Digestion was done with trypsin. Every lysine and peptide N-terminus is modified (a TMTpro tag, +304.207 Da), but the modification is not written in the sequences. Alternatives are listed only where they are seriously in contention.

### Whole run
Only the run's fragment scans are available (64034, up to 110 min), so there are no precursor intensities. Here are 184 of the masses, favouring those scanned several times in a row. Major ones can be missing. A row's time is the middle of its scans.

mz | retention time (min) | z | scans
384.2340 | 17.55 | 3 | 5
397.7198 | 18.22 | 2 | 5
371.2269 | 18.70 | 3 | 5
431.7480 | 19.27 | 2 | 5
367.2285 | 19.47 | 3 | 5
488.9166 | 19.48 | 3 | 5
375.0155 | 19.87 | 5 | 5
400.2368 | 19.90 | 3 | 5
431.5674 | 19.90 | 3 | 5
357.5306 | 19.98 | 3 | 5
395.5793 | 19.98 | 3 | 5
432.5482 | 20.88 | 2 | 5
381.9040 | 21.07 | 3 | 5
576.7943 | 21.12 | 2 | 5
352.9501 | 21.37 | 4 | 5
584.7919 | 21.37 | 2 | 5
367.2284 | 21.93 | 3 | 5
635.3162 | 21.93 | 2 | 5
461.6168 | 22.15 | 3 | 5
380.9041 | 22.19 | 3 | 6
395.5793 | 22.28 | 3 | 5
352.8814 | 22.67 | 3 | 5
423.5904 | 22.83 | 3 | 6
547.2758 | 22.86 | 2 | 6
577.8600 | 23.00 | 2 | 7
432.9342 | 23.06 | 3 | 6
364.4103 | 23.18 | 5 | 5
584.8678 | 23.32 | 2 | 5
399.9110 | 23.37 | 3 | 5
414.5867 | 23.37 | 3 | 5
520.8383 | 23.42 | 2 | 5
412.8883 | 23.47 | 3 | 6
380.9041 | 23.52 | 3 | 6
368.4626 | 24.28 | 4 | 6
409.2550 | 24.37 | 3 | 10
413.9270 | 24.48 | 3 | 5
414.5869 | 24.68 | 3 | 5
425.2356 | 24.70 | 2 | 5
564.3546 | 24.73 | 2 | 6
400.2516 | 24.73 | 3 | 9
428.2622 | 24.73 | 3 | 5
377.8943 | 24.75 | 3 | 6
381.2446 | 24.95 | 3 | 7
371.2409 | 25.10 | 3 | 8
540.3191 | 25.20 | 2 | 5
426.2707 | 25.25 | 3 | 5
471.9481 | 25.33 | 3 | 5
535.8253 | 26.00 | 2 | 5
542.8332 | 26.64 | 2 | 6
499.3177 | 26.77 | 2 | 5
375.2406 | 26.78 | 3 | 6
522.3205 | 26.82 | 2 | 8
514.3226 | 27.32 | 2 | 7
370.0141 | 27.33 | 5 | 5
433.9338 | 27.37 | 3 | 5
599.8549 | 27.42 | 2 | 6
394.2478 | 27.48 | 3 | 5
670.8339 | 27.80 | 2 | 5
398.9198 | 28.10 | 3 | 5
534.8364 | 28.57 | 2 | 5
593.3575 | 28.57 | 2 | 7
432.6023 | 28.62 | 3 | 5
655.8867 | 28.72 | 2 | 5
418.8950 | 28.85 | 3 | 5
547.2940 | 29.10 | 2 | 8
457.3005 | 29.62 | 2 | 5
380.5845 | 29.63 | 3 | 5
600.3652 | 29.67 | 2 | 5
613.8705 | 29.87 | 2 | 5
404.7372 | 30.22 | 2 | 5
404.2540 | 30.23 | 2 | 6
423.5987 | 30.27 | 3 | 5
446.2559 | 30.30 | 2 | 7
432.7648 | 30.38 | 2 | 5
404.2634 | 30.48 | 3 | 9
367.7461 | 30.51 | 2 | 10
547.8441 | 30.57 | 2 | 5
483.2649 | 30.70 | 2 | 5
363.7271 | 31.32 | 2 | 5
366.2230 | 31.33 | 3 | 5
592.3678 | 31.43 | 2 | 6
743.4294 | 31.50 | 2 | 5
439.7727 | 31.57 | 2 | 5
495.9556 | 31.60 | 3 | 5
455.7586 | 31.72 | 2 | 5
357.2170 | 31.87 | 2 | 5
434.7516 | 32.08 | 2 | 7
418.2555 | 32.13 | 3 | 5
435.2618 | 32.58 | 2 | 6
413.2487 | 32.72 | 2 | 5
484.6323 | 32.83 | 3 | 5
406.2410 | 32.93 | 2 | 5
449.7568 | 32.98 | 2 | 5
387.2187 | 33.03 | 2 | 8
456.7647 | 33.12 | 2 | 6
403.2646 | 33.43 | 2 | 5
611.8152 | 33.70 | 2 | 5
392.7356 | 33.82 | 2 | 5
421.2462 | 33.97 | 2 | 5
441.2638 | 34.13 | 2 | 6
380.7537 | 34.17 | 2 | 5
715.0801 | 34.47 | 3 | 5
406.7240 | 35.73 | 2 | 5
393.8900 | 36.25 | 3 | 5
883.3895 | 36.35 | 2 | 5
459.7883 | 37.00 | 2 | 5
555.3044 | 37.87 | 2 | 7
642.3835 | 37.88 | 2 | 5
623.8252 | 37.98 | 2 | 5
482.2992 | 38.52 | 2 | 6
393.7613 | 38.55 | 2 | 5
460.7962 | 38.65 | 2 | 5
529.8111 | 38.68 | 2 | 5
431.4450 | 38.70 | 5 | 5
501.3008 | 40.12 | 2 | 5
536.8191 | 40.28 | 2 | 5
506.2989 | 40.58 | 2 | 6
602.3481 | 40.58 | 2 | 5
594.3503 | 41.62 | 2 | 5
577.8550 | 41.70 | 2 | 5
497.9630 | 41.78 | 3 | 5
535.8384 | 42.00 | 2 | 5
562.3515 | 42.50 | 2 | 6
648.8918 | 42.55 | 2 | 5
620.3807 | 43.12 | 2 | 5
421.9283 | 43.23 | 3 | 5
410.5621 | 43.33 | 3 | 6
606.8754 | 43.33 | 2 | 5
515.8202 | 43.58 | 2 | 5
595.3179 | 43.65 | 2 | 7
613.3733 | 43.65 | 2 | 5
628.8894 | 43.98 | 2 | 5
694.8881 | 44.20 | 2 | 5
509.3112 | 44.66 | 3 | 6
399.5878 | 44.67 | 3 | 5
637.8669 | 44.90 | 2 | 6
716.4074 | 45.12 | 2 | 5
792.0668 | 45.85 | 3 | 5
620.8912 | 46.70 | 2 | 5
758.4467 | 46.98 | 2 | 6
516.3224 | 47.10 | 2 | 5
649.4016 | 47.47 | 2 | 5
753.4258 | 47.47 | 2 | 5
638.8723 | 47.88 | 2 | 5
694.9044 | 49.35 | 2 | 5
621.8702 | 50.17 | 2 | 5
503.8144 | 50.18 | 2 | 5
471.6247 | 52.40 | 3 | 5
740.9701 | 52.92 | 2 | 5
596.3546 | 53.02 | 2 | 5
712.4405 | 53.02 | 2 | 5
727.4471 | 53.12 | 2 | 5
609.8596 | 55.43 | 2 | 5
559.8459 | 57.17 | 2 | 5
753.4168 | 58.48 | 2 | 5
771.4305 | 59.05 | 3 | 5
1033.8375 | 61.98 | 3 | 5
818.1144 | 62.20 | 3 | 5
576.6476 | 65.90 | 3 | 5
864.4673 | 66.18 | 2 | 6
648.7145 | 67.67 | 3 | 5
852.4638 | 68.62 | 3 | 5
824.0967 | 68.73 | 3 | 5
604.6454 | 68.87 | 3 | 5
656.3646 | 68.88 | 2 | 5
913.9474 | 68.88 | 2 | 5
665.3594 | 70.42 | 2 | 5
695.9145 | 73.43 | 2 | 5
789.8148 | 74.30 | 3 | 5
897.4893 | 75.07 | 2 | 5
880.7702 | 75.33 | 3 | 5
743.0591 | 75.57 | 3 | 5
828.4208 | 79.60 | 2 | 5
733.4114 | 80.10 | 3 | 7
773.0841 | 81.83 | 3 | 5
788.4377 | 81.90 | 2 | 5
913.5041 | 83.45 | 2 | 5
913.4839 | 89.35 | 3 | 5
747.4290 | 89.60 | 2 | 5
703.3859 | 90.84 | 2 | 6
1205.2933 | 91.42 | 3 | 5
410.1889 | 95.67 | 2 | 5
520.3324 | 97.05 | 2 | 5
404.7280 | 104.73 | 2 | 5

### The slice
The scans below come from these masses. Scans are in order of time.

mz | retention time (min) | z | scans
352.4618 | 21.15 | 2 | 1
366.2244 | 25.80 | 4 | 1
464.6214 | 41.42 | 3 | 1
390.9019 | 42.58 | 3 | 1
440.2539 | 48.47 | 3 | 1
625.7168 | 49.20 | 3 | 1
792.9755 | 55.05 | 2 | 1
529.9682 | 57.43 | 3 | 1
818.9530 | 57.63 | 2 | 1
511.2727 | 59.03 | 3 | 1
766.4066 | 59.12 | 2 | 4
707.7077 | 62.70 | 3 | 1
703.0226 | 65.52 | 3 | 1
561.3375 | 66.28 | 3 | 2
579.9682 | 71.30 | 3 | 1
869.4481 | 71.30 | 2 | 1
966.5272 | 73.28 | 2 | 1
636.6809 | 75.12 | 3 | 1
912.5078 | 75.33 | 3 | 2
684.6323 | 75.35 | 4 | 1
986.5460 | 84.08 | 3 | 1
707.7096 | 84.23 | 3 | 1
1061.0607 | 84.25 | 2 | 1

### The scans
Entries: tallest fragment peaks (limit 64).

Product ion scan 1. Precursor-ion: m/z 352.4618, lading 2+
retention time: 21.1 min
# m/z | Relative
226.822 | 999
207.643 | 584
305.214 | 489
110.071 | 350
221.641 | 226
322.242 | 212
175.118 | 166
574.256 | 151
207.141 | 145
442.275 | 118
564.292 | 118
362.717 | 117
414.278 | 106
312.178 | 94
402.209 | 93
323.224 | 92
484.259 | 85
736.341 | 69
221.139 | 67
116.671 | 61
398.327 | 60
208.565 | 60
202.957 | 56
Ions assigned: -
Potential peptides: no reliable match

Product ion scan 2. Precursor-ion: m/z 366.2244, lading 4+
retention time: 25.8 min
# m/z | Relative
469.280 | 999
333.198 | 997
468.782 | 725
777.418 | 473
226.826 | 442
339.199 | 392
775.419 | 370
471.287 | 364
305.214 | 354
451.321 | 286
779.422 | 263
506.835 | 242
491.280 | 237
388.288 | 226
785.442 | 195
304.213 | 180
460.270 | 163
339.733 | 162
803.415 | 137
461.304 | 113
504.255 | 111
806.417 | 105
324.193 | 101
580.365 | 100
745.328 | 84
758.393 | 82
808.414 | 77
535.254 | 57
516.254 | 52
Ions assigned: -
Potential peptides: no reliable match

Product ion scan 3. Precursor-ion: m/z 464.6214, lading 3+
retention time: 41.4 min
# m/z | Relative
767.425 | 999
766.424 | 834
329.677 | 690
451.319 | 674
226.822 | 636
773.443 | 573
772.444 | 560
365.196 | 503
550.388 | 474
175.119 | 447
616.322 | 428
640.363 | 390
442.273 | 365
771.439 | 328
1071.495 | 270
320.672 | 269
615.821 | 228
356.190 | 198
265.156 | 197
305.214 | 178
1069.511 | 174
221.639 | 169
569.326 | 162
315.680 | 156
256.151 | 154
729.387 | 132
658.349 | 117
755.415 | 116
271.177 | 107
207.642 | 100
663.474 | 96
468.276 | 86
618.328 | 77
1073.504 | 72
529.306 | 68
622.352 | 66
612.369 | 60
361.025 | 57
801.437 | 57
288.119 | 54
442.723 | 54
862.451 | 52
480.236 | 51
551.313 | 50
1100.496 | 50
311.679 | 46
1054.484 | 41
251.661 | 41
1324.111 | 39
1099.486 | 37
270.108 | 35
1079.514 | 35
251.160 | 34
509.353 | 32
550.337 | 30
Ions assigned: 451.319 y1, 550.388 y2, 663.474 y3, 442.273 b1, 221.639 b1^2, 529.306 b2, 265.156 b2^2, 658.349 b3, 329.677 b3^2, 729.387 b4, 365.196 b4^2, 256.151 b2-H2O^2, 320.672 b3-H2O^2, 356.190 b4-H2O^2, 270.108 internal-SEA-H2O, 288.119 internal-SEA, 305.214 cleaved tag
Potential peptides:
- HSEALVK (confident)

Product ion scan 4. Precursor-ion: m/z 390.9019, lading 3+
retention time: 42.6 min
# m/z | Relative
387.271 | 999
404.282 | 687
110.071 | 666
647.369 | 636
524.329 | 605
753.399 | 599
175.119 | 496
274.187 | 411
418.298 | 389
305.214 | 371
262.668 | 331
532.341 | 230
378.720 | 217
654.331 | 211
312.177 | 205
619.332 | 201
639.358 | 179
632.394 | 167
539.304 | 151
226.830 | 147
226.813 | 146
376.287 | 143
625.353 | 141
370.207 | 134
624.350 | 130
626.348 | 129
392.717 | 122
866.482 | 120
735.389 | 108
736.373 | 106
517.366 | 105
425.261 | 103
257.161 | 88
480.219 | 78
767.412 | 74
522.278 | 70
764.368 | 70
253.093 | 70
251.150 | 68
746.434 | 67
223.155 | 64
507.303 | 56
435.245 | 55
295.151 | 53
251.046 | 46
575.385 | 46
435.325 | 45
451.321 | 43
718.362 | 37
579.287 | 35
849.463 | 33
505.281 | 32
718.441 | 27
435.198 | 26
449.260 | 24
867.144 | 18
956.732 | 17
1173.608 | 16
Ions assigned: 175.119 y1, 274.187 y2, 387.271 y3, 524.329 y4, 262.668 y4^2, 639.358 y5, 753.399 y6, 418.298 b1, 532.341 b2, 647.369 b3, 392.717 b4^2, 449.260 b5^2, 257.161 y2-NH3, 507.303 y4-NH3, 735.389 y6-H2O, 736.373 y6-NH3, 223.155 internal-HL-CO, 251.150 internal-HL, 253.093 internal-DH, 480.219 internal-NDHL, 110.071 imm H, 305.214 cleaved tag
Potential peptides:
- INDHLVR (confident)

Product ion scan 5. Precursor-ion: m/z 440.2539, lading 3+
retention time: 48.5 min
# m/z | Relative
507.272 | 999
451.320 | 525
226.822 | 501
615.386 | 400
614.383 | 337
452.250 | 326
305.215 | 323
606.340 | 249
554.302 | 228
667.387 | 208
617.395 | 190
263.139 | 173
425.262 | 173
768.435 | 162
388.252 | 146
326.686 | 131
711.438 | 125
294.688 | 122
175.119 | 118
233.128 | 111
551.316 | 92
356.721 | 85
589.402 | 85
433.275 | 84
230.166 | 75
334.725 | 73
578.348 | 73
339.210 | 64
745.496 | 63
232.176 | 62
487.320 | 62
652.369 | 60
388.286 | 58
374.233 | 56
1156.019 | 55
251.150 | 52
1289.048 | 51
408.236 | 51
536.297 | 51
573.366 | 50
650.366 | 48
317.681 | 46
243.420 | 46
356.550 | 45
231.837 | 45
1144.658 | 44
Ions assigned: 175.119 y1, 425.262 y3, 554.302 y4, 667.387 y5, 768.435 y6, 452.250 b1, 551.316 b2, 652.369 b3, 408.236 y3-NH3, 536.297 y4-H2O, 650.366 y5-NH3, 487.320 b2-CH4SO, 507.272 b6-H2O^2, 305.215 cleaved tag
Potential peptides:
- M[+15.9949]VTLEHLR (confident)

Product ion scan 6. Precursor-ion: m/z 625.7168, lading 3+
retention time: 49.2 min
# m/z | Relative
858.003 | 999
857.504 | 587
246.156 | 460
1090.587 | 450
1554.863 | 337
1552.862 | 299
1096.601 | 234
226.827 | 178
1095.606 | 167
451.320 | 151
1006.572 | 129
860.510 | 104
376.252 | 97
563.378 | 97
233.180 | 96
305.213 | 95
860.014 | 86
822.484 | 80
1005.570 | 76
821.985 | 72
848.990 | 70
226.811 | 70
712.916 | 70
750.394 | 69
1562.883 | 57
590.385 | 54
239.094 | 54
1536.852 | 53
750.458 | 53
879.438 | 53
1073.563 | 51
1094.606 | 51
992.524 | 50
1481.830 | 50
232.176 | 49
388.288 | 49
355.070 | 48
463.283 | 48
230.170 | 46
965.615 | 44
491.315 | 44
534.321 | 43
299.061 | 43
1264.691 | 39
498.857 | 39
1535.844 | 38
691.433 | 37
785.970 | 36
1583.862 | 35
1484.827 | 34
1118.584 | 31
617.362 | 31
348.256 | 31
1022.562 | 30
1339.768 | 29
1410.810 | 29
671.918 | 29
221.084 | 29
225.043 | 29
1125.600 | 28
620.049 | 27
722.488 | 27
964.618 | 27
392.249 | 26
Ions assigned: 451.320 y1, 498.857 y3^2, 563.378 y4^2, 392.249 b1, 463.283 b2, 750.394 b5, 879.438 b6, 992.524 b7, 712.916 b8^2, 617.362 b4-H2O, 305.213 cleaved tag
Potential peptides:
- SATADEIKK (fairly confident)

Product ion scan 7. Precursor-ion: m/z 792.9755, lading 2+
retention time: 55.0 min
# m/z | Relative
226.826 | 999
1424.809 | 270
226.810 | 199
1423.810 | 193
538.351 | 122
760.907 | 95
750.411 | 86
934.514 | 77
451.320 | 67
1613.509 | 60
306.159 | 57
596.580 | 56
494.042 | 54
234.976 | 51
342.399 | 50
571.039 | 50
Ions assigned: -
Potential peptides: unidentified

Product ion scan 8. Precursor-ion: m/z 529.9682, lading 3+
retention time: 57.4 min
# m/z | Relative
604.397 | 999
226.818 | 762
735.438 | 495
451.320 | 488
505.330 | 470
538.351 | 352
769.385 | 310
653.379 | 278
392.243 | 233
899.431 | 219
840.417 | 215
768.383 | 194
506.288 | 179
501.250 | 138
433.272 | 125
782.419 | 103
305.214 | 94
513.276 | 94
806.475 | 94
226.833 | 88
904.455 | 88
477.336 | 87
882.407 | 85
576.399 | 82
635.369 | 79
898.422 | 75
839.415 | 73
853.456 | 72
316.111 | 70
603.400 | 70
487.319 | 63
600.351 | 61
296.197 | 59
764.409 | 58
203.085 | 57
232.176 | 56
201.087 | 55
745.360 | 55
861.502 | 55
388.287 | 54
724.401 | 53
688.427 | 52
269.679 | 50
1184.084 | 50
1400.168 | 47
Ions assigned: 451.320 y1, 538.351 y2, 269.679 y2^2, 653.379 y3, 782.419 y4, 853.456 y5, 392.243 b1, 505.330 b2, 604.397 b3, 735.438 b4, 806.475 b5, 635.369 y3-H2O, 764.409 y4-H2O, 487.319 b2-H2O, 477.336 a2, 576.399 a3, 201.087 internal-AE, 203.085 internal-MA, 316.111 internal-AED, 305.214 cleaved tag
Potential peptides:
- SIVMAEDSK (confident)

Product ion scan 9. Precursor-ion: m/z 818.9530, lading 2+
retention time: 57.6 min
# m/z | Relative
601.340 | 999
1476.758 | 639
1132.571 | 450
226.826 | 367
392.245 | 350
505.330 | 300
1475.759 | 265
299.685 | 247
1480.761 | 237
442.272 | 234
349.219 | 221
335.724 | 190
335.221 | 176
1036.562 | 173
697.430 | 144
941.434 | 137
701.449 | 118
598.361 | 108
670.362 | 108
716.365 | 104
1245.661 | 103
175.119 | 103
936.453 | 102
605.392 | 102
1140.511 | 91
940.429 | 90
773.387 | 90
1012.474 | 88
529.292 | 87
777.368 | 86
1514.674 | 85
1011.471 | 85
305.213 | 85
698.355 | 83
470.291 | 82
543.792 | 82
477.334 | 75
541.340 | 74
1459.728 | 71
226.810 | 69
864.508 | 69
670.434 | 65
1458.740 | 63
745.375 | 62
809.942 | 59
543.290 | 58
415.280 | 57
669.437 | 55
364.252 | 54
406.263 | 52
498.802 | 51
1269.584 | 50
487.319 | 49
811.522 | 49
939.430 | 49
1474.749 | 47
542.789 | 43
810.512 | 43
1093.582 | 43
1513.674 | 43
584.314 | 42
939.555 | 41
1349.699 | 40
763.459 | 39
Ions assigned: 175.119 y1, 601.340 y5, 716.365 y6, 773.387 y7, 936.453 y8, 1132.571 y10, 1245.661 y11, 392.245 b1, 505.330 b2, 701.449 b4, 864.508 b5, 1036.562 b7, 1093.582 b8, 1349.699 b10, 584.314 y5-NH3, 487.319 b2-H2O, 364.252 a1, 477.334 a2, 809.942 parent-H2O^2, 305.213 cleaved tag
Potential peptides:
- SLPVYGN[+0.9840]GQQIR (confident)

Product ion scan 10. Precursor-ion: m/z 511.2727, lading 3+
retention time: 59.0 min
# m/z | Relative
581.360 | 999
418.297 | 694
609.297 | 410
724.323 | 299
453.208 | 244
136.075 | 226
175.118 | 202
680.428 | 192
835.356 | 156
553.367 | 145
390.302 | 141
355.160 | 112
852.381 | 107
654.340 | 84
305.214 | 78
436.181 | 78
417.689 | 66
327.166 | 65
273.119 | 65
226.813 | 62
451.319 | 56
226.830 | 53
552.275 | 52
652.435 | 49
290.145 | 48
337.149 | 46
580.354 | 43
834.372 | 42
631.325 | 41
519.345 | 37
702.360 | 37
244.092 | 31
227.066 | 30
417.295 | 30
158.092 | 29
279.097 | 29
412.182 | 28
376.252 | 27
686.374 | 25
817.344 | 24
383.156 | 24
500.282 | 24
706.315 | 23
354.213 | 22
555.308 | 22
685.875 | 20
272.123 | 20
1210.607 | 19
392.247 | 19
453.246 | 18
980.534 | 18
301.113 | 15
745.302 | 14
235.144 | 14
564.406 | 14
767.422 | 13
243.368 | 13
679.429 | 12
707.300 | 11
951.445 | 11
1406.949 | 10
Ions assigned: 175.118 y1, 290.145 y2, 453.208 y3, 552.275 y4, 609.297 y5, 724.323 y6, 852.381 y7, 951.445 y8, 418.297 b1, 581.360 b2, 680.428 b3, 980.534 b6, 158.092 y1-NH3, 273.119 y2-NH3, 436.181 y3-NH3, 706.315 y6-H2O, 707.300 y6-NH3, 834.372 y7-H2O, 835.356 y7-NH3, 417.689 y7-H2O^2, 390.302 a1, 553.367 a2, 652.435 a3, 244.092 internal-QD, 272.123 internal-DGV, 279.097 internal-YD, 301.113 internal-QDG, 136.075 imm Y, 305.214 cleaved tag
Potential peptides:
- LYVQDGVYDR (confident)

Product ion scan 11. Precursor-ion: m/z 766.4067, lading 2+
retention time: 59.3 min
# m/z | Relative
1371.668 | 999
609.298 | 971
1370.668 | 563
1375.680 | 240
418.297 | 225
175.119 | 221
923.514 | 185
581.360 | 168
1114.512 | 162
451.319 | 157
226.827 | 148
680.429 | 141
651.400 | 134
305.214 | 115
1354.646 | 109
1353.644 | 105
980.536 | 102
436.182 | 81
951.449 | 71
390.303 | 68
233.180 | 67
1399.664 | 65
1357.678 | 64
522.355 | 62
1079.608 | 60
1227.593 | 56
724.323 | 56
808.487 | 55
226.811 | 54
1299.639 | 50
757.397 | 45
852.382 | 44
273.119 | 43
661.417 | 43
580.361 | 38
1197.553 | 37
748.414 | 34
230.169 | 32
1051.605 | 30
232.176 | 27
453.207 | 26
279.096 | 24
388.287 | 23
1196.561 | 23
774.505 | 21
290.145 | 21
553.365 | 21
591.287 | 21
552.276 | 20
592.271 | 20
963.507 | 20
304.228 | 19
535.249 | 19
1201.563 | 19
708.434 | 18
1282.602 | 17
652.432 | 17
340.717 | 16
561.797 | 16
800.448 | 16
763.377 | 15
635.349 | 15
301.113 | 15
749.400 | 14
The same neutral mass as scan 10, in a different charge state and at about the same time. The peaks in common include scan 10's y1, y2, y3, y4, y5, y6, y7 and y8.
Ions assigned: 175.119 y1, 290.145 y2, 453.207 y3, 552.276 y4, 609.298 y5, 724.323 y6, 852.382 y7, 951.449 y8, 1114.512 y9, 418.297 b1, 581.360 b2, 680.429 b3, 808.487 b4, 923.514 b5, 980.536 b6, 1079.608 b7, 273.119 y2-NH3, 436.182 y3-NH3, 535.249 y4-NH3, 591.287 y5-H2O, 592.271 y5-NH3, 963.507 b6-NH3, 390.303 a1, 553.365 a2, 652.432 a3, 1051.605 a7, 757.397 parent-H2O^2, 279.096 internal-YD, 301.113 internal-QDG, 305.214 cleaved tag
Potential peptides:
- LYVQDGVYDR (confident)

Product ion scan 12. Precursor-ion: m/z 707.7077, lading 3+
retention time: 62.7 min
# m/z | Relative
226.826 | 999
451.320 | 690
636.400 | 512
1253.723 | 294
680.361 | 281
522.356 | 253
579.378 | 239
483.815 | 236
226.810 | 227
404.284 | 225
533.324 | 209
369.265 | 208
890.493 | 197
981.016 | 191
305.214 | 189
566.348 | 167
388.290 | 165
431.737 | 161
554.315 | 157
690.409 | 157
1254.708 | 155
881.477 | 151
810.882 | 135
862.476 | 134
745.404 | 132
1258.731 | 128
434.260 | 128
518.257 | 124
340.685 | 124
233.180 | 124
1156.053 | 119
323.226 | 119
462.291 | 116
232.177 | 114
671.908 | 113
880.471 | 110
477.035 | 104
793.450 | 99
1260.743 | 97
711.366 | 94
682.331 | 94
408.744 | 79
Ions assigned: 451.320 y1, 522.356 y2, 579.378 y3, 636.400 y4, 404.284 b1, 533.324 b2, 680.361 b3, 793.450 b4, 880.471 b5, 690.409 y5-NH3, 305.214 cleaved tag
Potential peptides:
- VEM[+15.9949]ISFSEGNAGGAK (leaning)
- VEM[+15.9949]LSFSEGNAGGAK (doubtful)

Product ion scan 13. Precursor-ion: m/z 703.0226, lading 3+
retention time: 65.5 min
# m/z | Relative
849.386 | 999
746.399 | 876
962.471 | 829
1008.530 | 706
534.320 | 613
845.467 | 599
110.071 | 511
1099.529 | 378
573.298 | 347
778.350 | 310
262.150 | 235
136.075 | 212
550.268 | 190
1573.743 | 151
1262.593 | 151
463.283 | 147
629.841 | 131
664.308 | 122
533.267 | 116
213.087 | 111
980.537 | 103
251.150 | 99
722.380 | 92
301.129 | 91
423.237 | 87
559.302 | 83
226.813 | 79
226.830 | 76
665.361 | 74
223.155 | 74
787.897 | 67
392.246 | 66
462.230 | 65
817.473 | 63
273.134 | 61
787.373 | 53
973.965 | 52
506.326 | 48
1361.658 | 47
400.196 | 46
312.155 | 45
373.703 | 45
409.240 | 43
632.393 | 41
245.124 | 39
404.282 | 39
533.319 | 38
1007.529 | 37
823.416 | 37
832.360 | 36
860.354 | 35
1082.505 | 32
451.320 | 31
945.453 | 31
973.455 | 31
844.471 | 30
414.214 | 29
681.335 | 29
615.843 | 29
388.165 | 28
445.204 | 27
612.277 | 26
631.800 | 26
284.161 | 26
Ions assigned: 262.150 y2, 462.230 y4, 533.267 y5, 664.308 y6, 778.350 y7, 849.386 y8, 962.471 y9, 1099.529 y10, 550.268 y10^2, 1262.593 y11, 631.800 y11^2, 1361.658 y12, 681.335 y12^2, 1573.743 y14, 787.373 y14^2, 392.246 b1, 463.283 b2, 534.320 b3, 746.399 b5, 845.467 b6, 1008.530 b7, 573.298 b8^2, 629.841 b9^2, 665.361 b10^2, 722.380 b11^2, 787.897 b12^2, 823.416 b13^2, 245.124 y2-NH3, 445.204 y4-NH3, 832.360 y8-NH3, 945.453 y9-NH3, 1082.505 y10-NH3, 506.326 a3, 817.473 a6, 980.537 a7, 213.087 internal-PD, 223.155 internal-HL-CO, 251.150 internal-HL, 273.134 internal-YH-CO, 301.129 internal-YH, 312.155 internal-PDV, 388.165 internal-ANMA, 400.196 internal-VYH, 414.214 internal-YHL, 612.277 internal-PDVYH, 110.071 imm H, 136.075 imm Y
Potential peptides:
- SAAPDVYHLANMAAESR (confident)

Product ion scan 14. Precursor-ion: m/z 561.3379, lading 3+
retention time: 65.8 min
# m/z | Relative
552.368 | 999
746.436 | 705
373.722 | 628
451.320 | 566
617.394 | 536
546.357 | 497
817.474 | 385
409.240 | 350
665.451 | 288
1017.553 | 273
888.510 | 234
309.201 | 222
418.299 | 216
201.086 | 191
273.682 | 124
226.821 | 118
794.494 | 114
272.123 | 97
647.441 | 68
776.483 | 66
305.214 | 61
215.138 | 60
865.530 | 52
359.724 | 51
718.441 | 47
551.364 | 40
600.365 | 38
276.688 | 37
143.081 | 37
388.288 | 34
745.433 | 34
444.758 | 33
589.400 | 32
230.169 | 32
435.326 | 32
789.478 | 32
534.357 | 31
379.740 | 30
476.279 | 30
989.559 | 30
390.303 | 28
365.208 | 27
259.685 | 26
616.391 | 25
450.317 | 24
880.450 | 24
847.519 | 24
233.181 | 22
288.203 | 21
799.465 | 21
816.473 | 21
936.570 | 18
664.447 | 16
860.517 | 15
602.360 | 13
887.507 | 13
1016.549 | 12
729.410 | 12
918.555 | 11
Ions assigned: 451.320 y1, 552.368 y2, 276.688 y2^2, 665.451 y3, 794.494 y4, 865.530 y5, 936.570 y6, 418.299 b1, 546.357 b2, 617.394 b3, 746.436 b4, 817.474 b5, 888.510 b6, 1017.553 b7, 534.357 y2-H2O, 647.441 y3-H2O, 776.483 y4-H2O, 847.519 y5-H2O, 918.555 y6-H2O, 600.365 b3-NH3, 729.410 b4-NH3, 799.465 b5-H2O, 390.303 a1, 589.400 a3, 718.441 a4, 789.478 a5, 860.517 a6, 989.559 a7, 143.081 internal-AA, 201.086 internal-AE, 215.138 internal-LT, 272.123 internal-AEA, 305.214 cleaved tag
Potential peptides:
- LQAEAAELTK (confident)

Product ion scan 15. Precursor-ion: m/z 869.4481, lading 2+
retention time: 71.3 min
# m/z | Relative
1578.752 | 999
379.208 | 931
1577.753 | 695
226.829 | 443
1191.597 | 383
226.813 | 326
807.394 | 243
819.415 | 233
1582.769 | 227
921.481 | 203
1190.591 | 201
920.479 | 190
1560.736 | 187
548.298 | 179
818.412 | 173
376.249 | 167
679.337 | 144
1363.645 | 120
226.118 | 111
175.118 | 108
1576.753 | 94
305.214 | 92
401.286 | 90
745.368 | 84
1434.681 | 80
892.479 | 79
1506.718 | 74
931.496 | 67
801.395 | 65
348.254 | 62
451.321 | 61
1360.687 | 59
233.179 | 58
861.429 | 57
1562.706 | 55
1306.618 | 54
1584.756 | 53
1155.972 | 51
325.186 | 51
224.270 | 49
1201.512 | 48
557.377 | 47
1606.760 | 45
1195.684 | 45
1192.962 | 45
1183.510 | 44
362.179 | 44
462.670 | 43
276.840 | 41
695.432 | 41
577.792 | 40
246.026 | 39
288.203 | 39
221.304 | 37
Ions assigned: 175.118 y1, 379.208 y3, 818.412 y7, 931.496 y8, 1190.591 y10, 376.249 b1, 548.298 b3, 679.337 b4, 807.394 b5, 920.479 b6, 362.179 y3-NH3, 348.254 a1, 892.479 a6, 325.186 internal-PQV, 305.214 cleaved tag, 921.481 b6+i
Potential peptides:
- AGDMQLPQVN[+0.9840]GFR (confident)

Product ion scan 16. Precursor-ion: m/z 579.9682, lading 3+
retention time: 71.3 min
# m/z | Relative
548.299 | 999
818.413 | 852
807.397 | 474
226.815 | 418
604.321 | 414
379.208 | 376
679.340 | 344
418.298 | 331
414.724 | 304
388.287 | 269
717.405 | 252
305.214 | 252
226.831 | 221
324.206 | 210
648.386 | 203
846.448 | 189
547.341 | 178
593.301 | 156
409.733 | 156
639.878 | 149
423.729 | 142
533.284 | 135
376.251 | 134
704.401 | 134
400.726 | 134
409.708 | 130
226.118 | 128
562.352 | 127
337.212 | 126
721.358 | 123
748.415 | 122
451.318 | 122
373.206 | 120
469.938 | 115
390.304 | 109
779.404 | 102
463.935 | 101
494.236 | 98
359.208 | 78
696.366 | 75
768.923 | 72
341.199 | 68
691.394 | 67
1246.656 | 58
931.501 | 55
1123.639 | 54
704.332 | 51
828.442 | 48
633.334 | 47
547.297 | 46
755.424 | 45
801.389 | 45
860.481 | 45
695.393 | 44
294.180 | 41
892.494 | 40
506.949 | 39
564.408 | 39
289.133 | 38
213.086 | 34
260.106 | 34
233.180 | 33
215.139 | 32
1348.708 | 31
Same neutral mass as scan 15, in a different charge state and at about the same time. The peaks in common include that scan's b1, b3, b4, b5, y3, y7 and y8.
Ions assigned: 379.208 y3, 494.236 y4, 593.301 y5, 721.358 y6, 818.413 y7, 409.708 y7^2, 931.501 y8, 376.251 b1, 548.299 b3, 679.340 b4, 807.397 b5, 704.332 y6-NH3, 801.389 y7-NH3, 779.404 a5, 305.214 cleaved tag
Potential peptides:
- AGDMQLPQVN[+0.9840]GFR (confident)

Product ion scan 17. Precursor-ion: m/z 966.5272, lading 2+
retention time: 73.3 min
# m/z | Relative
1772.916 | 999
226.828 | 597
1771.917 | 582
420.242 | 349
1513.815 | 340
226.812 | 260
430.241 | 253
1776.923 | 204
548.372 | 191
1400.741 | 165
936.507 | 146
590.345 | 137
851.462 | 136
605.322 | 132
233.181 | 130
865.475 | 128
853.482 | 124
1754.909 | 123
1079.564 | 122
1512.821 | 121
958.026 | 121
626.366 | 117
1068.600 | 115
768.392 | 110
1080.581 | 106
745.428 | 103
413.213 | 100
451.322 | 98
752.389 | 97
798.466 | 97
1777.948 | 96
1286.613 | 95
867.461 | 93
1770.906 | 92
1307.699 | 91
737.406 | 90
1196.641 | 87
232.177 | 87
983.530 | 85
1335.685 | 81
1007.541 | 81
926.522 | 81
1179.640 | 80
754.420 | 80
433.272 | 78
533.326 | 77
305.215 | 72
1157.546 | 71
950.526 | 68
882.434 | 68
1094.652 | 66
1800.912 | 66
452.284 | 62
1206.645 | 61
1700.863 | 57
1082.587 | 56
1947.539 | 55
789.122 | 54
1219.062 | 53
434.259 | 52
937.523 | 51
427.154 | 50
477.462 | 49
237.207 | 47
Ions assigned: 430.241 y4, 626.366 y6, 754.420 y7, 853.482 y8, 1512.821 y14, 420.242 b1, 533.326 b2, 590.345 b3, 737.406 b4, 851.462 b5, 950.526 b6, 1079.564 b7, 413.213 y4-NH3, 958.026 parent-NH3^2, 305.215 cleaved tag
Potential peptides:
- DLGFNVEVQPVPGTR (confident)

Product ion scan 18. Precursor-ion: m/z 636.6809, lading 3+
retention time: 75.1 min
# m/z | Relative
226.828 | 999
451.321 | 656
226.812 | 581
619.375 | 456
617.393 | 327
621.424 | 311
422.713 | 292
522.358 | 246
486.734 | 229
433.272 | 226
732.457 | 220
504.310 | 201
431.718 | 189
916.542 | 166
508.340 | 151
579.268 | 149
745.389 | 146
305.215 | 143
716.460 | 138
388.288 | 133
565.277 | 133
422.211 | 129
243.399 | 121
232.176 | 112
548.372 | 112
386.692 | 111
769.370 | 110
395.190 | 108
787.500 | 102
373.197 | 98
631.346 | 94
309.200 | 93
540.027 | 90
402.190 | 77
Ions assigned: -
Potential peptides: unidentified

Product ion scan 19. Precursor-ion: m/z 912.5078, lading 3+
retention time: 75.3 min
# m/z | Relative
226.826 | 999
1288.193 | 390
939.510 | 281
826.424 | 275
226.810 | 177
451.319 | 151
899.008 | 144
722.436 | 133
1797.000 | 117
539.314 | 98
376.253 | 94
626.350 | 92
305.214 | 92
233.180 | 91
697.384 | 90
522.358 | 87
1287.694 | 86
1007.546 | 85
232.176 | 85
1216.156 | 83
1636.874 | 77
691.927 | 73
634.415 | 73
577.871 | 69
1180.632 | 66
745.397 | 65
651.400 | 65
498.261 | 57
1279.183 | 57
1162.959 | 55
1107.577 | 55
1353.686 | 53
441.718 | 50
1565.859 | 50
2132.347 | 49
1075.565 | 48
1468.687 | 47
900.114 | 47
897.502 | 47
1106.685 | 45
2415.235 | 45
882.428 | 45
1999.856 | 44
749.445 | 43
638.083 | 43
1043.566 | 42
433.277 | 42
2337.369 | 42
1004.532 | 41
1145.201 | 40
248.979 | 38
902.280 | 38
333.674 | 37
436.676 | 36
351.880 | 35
Ions assigned: 451.319 y1, 522.358 y2, 651.400 y3, 722.436 y4, 577.871 y5^2, 634.415 y6^2, 691.927 y7^2, 749.445 y8^2, 1797.000 y11, 899.008 y11^2, 1180.632 y16^2, 376.253 b1, 539.314 b2, 626.350 b3, 697.384 b4, 826.424 b5, 939.510 b6, 1353.686 b10, 1468.687 b11, 1007.546 b13^2, 1107.577 b15^2, 305.214 cleaved tag
Potential peptides:
- AYSAELPAMDDLKAEAK (confident)

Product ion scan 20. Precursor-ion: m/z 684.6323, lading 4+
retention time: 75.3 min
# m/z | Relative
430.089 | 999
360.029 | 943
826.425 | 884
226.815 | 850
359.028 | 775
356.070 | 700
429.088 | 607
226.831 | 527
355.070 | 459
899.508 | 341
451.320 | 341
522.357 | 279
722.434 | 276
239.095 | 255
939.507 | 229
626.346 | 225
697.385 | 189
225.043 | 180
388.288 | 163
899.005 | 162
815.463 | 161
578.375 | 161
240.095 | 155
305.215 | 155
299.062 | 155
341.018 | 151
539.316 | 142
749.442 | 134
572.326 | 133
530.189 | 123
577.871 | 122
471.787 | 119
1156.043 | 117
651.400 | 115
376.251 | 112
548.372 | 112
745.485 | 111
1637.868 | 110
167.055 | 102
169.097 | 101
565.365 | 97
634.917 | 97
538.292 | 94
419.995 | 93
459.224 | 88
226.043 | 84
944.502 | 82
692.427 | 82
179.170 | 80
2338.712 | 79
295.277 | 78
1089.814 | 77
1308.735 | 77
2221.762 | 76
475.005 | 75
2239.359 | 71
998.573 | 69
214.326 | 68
Same neutral mass as scan 19, in a different charge state and at about the same time. Recurring here: that scan's b6, y1, y2, y3, y4, y5^2, y8^2 and y11^2.
Ions assigned: 451.320 y1, 522.357 y2, 651.400 y3, 722.434 y4, 577.871 y5^2, 749.442 y8^2, 899.005 y11^2, 376.251 b1, 539.316 b2, 626.346 b3, 697.385 b4, 826.425 b5, 939.507 b6, 530.189 internal-PAMDD, 305.215 cleaved tag, 578.375 y5^2+i, 899.508 y11^2+i
Potential peptides:
- AYSAELPAMDDLKAEAK (confident)

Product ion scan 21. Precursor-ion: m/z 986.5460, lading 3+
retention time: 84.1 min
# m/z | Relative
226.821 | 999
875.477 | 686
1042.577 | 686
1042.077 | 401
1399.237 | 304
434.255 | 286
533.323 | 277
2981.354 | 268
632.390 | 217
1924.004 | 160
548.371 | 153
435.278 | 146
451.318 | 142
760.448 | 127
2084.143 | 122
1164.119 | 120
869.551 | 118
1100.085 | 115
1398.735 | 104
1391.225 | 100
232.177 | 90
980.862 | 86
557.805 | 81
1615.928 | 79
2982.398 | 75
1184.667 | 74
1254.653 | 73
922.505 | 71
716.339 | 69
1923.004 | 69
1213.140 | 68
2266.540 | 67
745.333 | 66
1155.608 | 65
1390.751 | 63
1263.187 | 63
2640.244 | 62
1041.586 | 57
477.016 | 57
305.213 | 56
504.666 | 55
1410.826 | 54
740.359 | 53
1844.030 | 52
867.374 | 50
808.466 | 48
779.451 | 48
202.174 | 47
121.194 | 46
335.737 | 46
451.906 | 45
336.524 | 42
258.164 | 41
Ions assigned: 451.318 y1, 869.551 y4, 435.278 y4^2, 1184.667 y7, 1410.826 y9, 779.451 y10^2, 1844.030 y14, 922.505 y14^2, 1042.077 y17^2, 1213.140 y20^2, 434.255 b1, 533.323 b2, 632.390 b3, 760.448 b4, 875.477 b5, 1254.653 b10-H2O, 980.862 parent-NH3^3, 305.213 cleaved tag, 1042.577 y17^2+i
Potential peptides:
- EVVQDPAAGTAGFLIEADRYVK (confident)

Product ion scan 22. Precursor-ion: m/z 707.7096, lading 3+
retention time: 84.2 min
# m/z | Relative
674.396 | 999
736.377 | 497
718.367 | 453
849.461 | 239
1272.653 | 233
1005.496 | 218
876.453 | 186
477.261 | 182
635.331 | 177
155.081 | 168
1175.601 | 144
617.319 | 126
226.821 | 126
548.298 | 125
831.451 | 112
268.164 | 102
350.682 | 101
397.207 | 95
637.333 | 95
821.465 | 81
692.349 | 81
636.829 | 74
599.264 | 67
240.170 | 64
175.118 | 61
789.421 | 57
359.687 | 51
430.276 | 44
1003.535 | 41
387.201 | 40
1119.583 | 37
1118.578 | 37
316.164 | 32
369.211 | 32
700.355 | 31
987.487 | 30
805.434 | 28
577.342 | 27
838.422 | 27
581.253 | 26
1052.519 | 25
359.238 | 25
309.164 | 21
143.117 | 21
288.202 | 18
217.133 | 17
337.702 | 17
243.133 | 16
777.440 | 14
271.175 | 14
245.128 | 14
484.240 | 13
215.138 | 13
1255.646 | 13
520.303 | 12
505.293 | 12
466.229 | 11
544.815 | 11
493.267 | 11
Ions assigned: 175.118 y1, 288.202 y2, 359.238 y3, 430.276 y4, 577.342 y5, 674.396 y6, 337.702 y6^2, 789.421 y7, 876.453 y8, 1005.496 y9, 1118.578 y10, 1175.601 y11, 1272.653 y12, 636.829 y12^2, 477.261 b2, 548.298 b3, 635.331 b4, 736.377 b5, 849.461 b6, 1003.535 b8, 271.175 y2-NH3, 987.487 y9-H2O, 617.319 b4-H2O, 718.367 b5-H2O, 831.451 b6-H2O, 520.303 a3, 821.465 a6, 155.081 internal-PG, 215.138 internal-TL, 217.133 internal-PF-CO, 243.133 internal-IE, 245.128 internal-PF, 268.164 internal-LPG, 316.164 internal-PFA, 369.211 internal-TLPG, 387.201 internal-PFAA, 397.207 internal-PGIE, 484.240 internal-PGIES, 599.264 internal-PGIESD, 637.333 y12^2+i, 1119.583 y10+i
Potential peptides:
- GDASTLPGIESDPFAALR (confident)

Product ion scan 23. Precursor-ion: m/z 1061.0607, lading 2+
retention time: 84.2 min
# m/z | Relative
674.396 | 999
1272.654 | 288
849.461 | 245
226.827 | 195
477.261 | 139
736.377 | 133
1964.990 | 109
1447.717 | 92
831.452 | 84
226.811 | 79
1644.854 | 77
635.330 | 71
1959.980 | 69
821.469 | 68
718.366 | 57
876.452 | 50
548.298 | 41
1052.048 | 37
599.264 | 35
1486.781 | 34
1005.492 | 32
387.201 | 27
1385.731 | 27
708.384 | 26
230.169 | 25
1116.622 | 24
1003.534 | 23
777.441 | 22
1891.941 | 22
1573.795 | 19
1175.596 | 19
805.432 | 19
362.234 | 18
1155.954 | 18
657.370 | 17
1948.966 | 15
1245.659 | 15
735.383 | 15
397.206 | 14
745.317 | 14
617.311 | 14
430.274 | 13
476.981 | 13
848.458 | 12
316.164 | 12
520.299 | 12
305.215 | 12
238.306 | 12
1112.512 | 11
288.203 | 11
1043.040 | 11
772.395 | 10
Same neutral mass as scan 22, at another charge and at about the same time. Recurring here: that scan's b8, y2, y4, y6, y8, y9, y11 and y12.
Ions assigned: 288.203 y2, 430.274 y4, 674.396 y6, 876.452 y8, 1005.492 y9, 1175.596 y11, 1272.654 y12, 1385.731 y13, 1486.781 y14, 1644.854 y16, 362.234 b1, 477.261 b2, 548.298 b3, 635.330 b4, 736.377 b5, 849.461 b6, 1003.534 b8, 1116.622 b9, 1245.659 b10, 1447.717 b12, 657.370 y6-NH3, 772.395 y7-NH3, 735.383 y14-NH3^2, 718.366 b5-H2O, 831.452 b6-H2O, 520.299 a3, 708.384 a5, 821.469 a6, 1052.048 parent-H2O^2, 316.164 internal-PFA, 387.201 internal-PFAA, 397.206 internal-PGIE, 599.264 internal-PGIESD, 305.215 cleaved tag
Potential peptides:
- GDASTLPGIESDPFAALR (confident)

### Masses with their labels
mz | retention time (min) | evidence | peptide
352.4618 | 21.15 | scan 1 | not assigned
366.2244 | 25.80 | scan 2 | not assigned
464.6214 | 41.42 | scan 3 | HSEALVK
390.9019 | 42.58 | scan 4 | INDHLVR
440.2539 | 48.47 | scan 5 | M[+15.9949]VTLEHLR
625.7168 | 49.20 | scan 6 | SATADEIKK
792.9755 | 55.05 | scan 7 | not assigned
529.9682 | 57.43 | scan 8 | SIVMAEDSK
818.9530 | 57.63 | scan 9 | SLPVYGN[+0.9840]GQQIR
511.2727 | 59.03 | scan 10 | LYVQDGVYDR
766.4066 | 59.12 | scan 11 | LYVQDGVYDR
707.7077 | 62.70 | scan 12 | VEM[+15.9949]ISFSEGNAGGAK (I or L uncertain)
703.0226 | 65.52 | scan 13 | SAAPDVYHLANMAAESR
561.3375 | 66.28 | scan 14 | LQAEAAELTK
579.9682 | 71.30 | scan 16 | AGDMQLPQVN[+0.9840]GFR
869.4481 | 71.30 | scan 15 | AGDMQLPQVN[+0.9840]GFR
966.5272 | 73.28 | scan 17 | DLGFNVEVQPVPGTR
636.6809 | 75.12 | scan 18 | not assigned
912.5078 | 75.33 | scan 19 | AYSAELPAMDDLKAEAK
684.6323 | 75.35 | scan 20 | AYSAELPAMDDLKAEAK
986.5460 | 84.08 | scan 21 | EVVQDPAAGTAGFLIEADRYVK
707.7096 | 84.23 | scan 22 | GDASTLPGIESDPFAALR
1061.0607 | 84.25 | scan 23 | GDASTLPGIESDPFAALR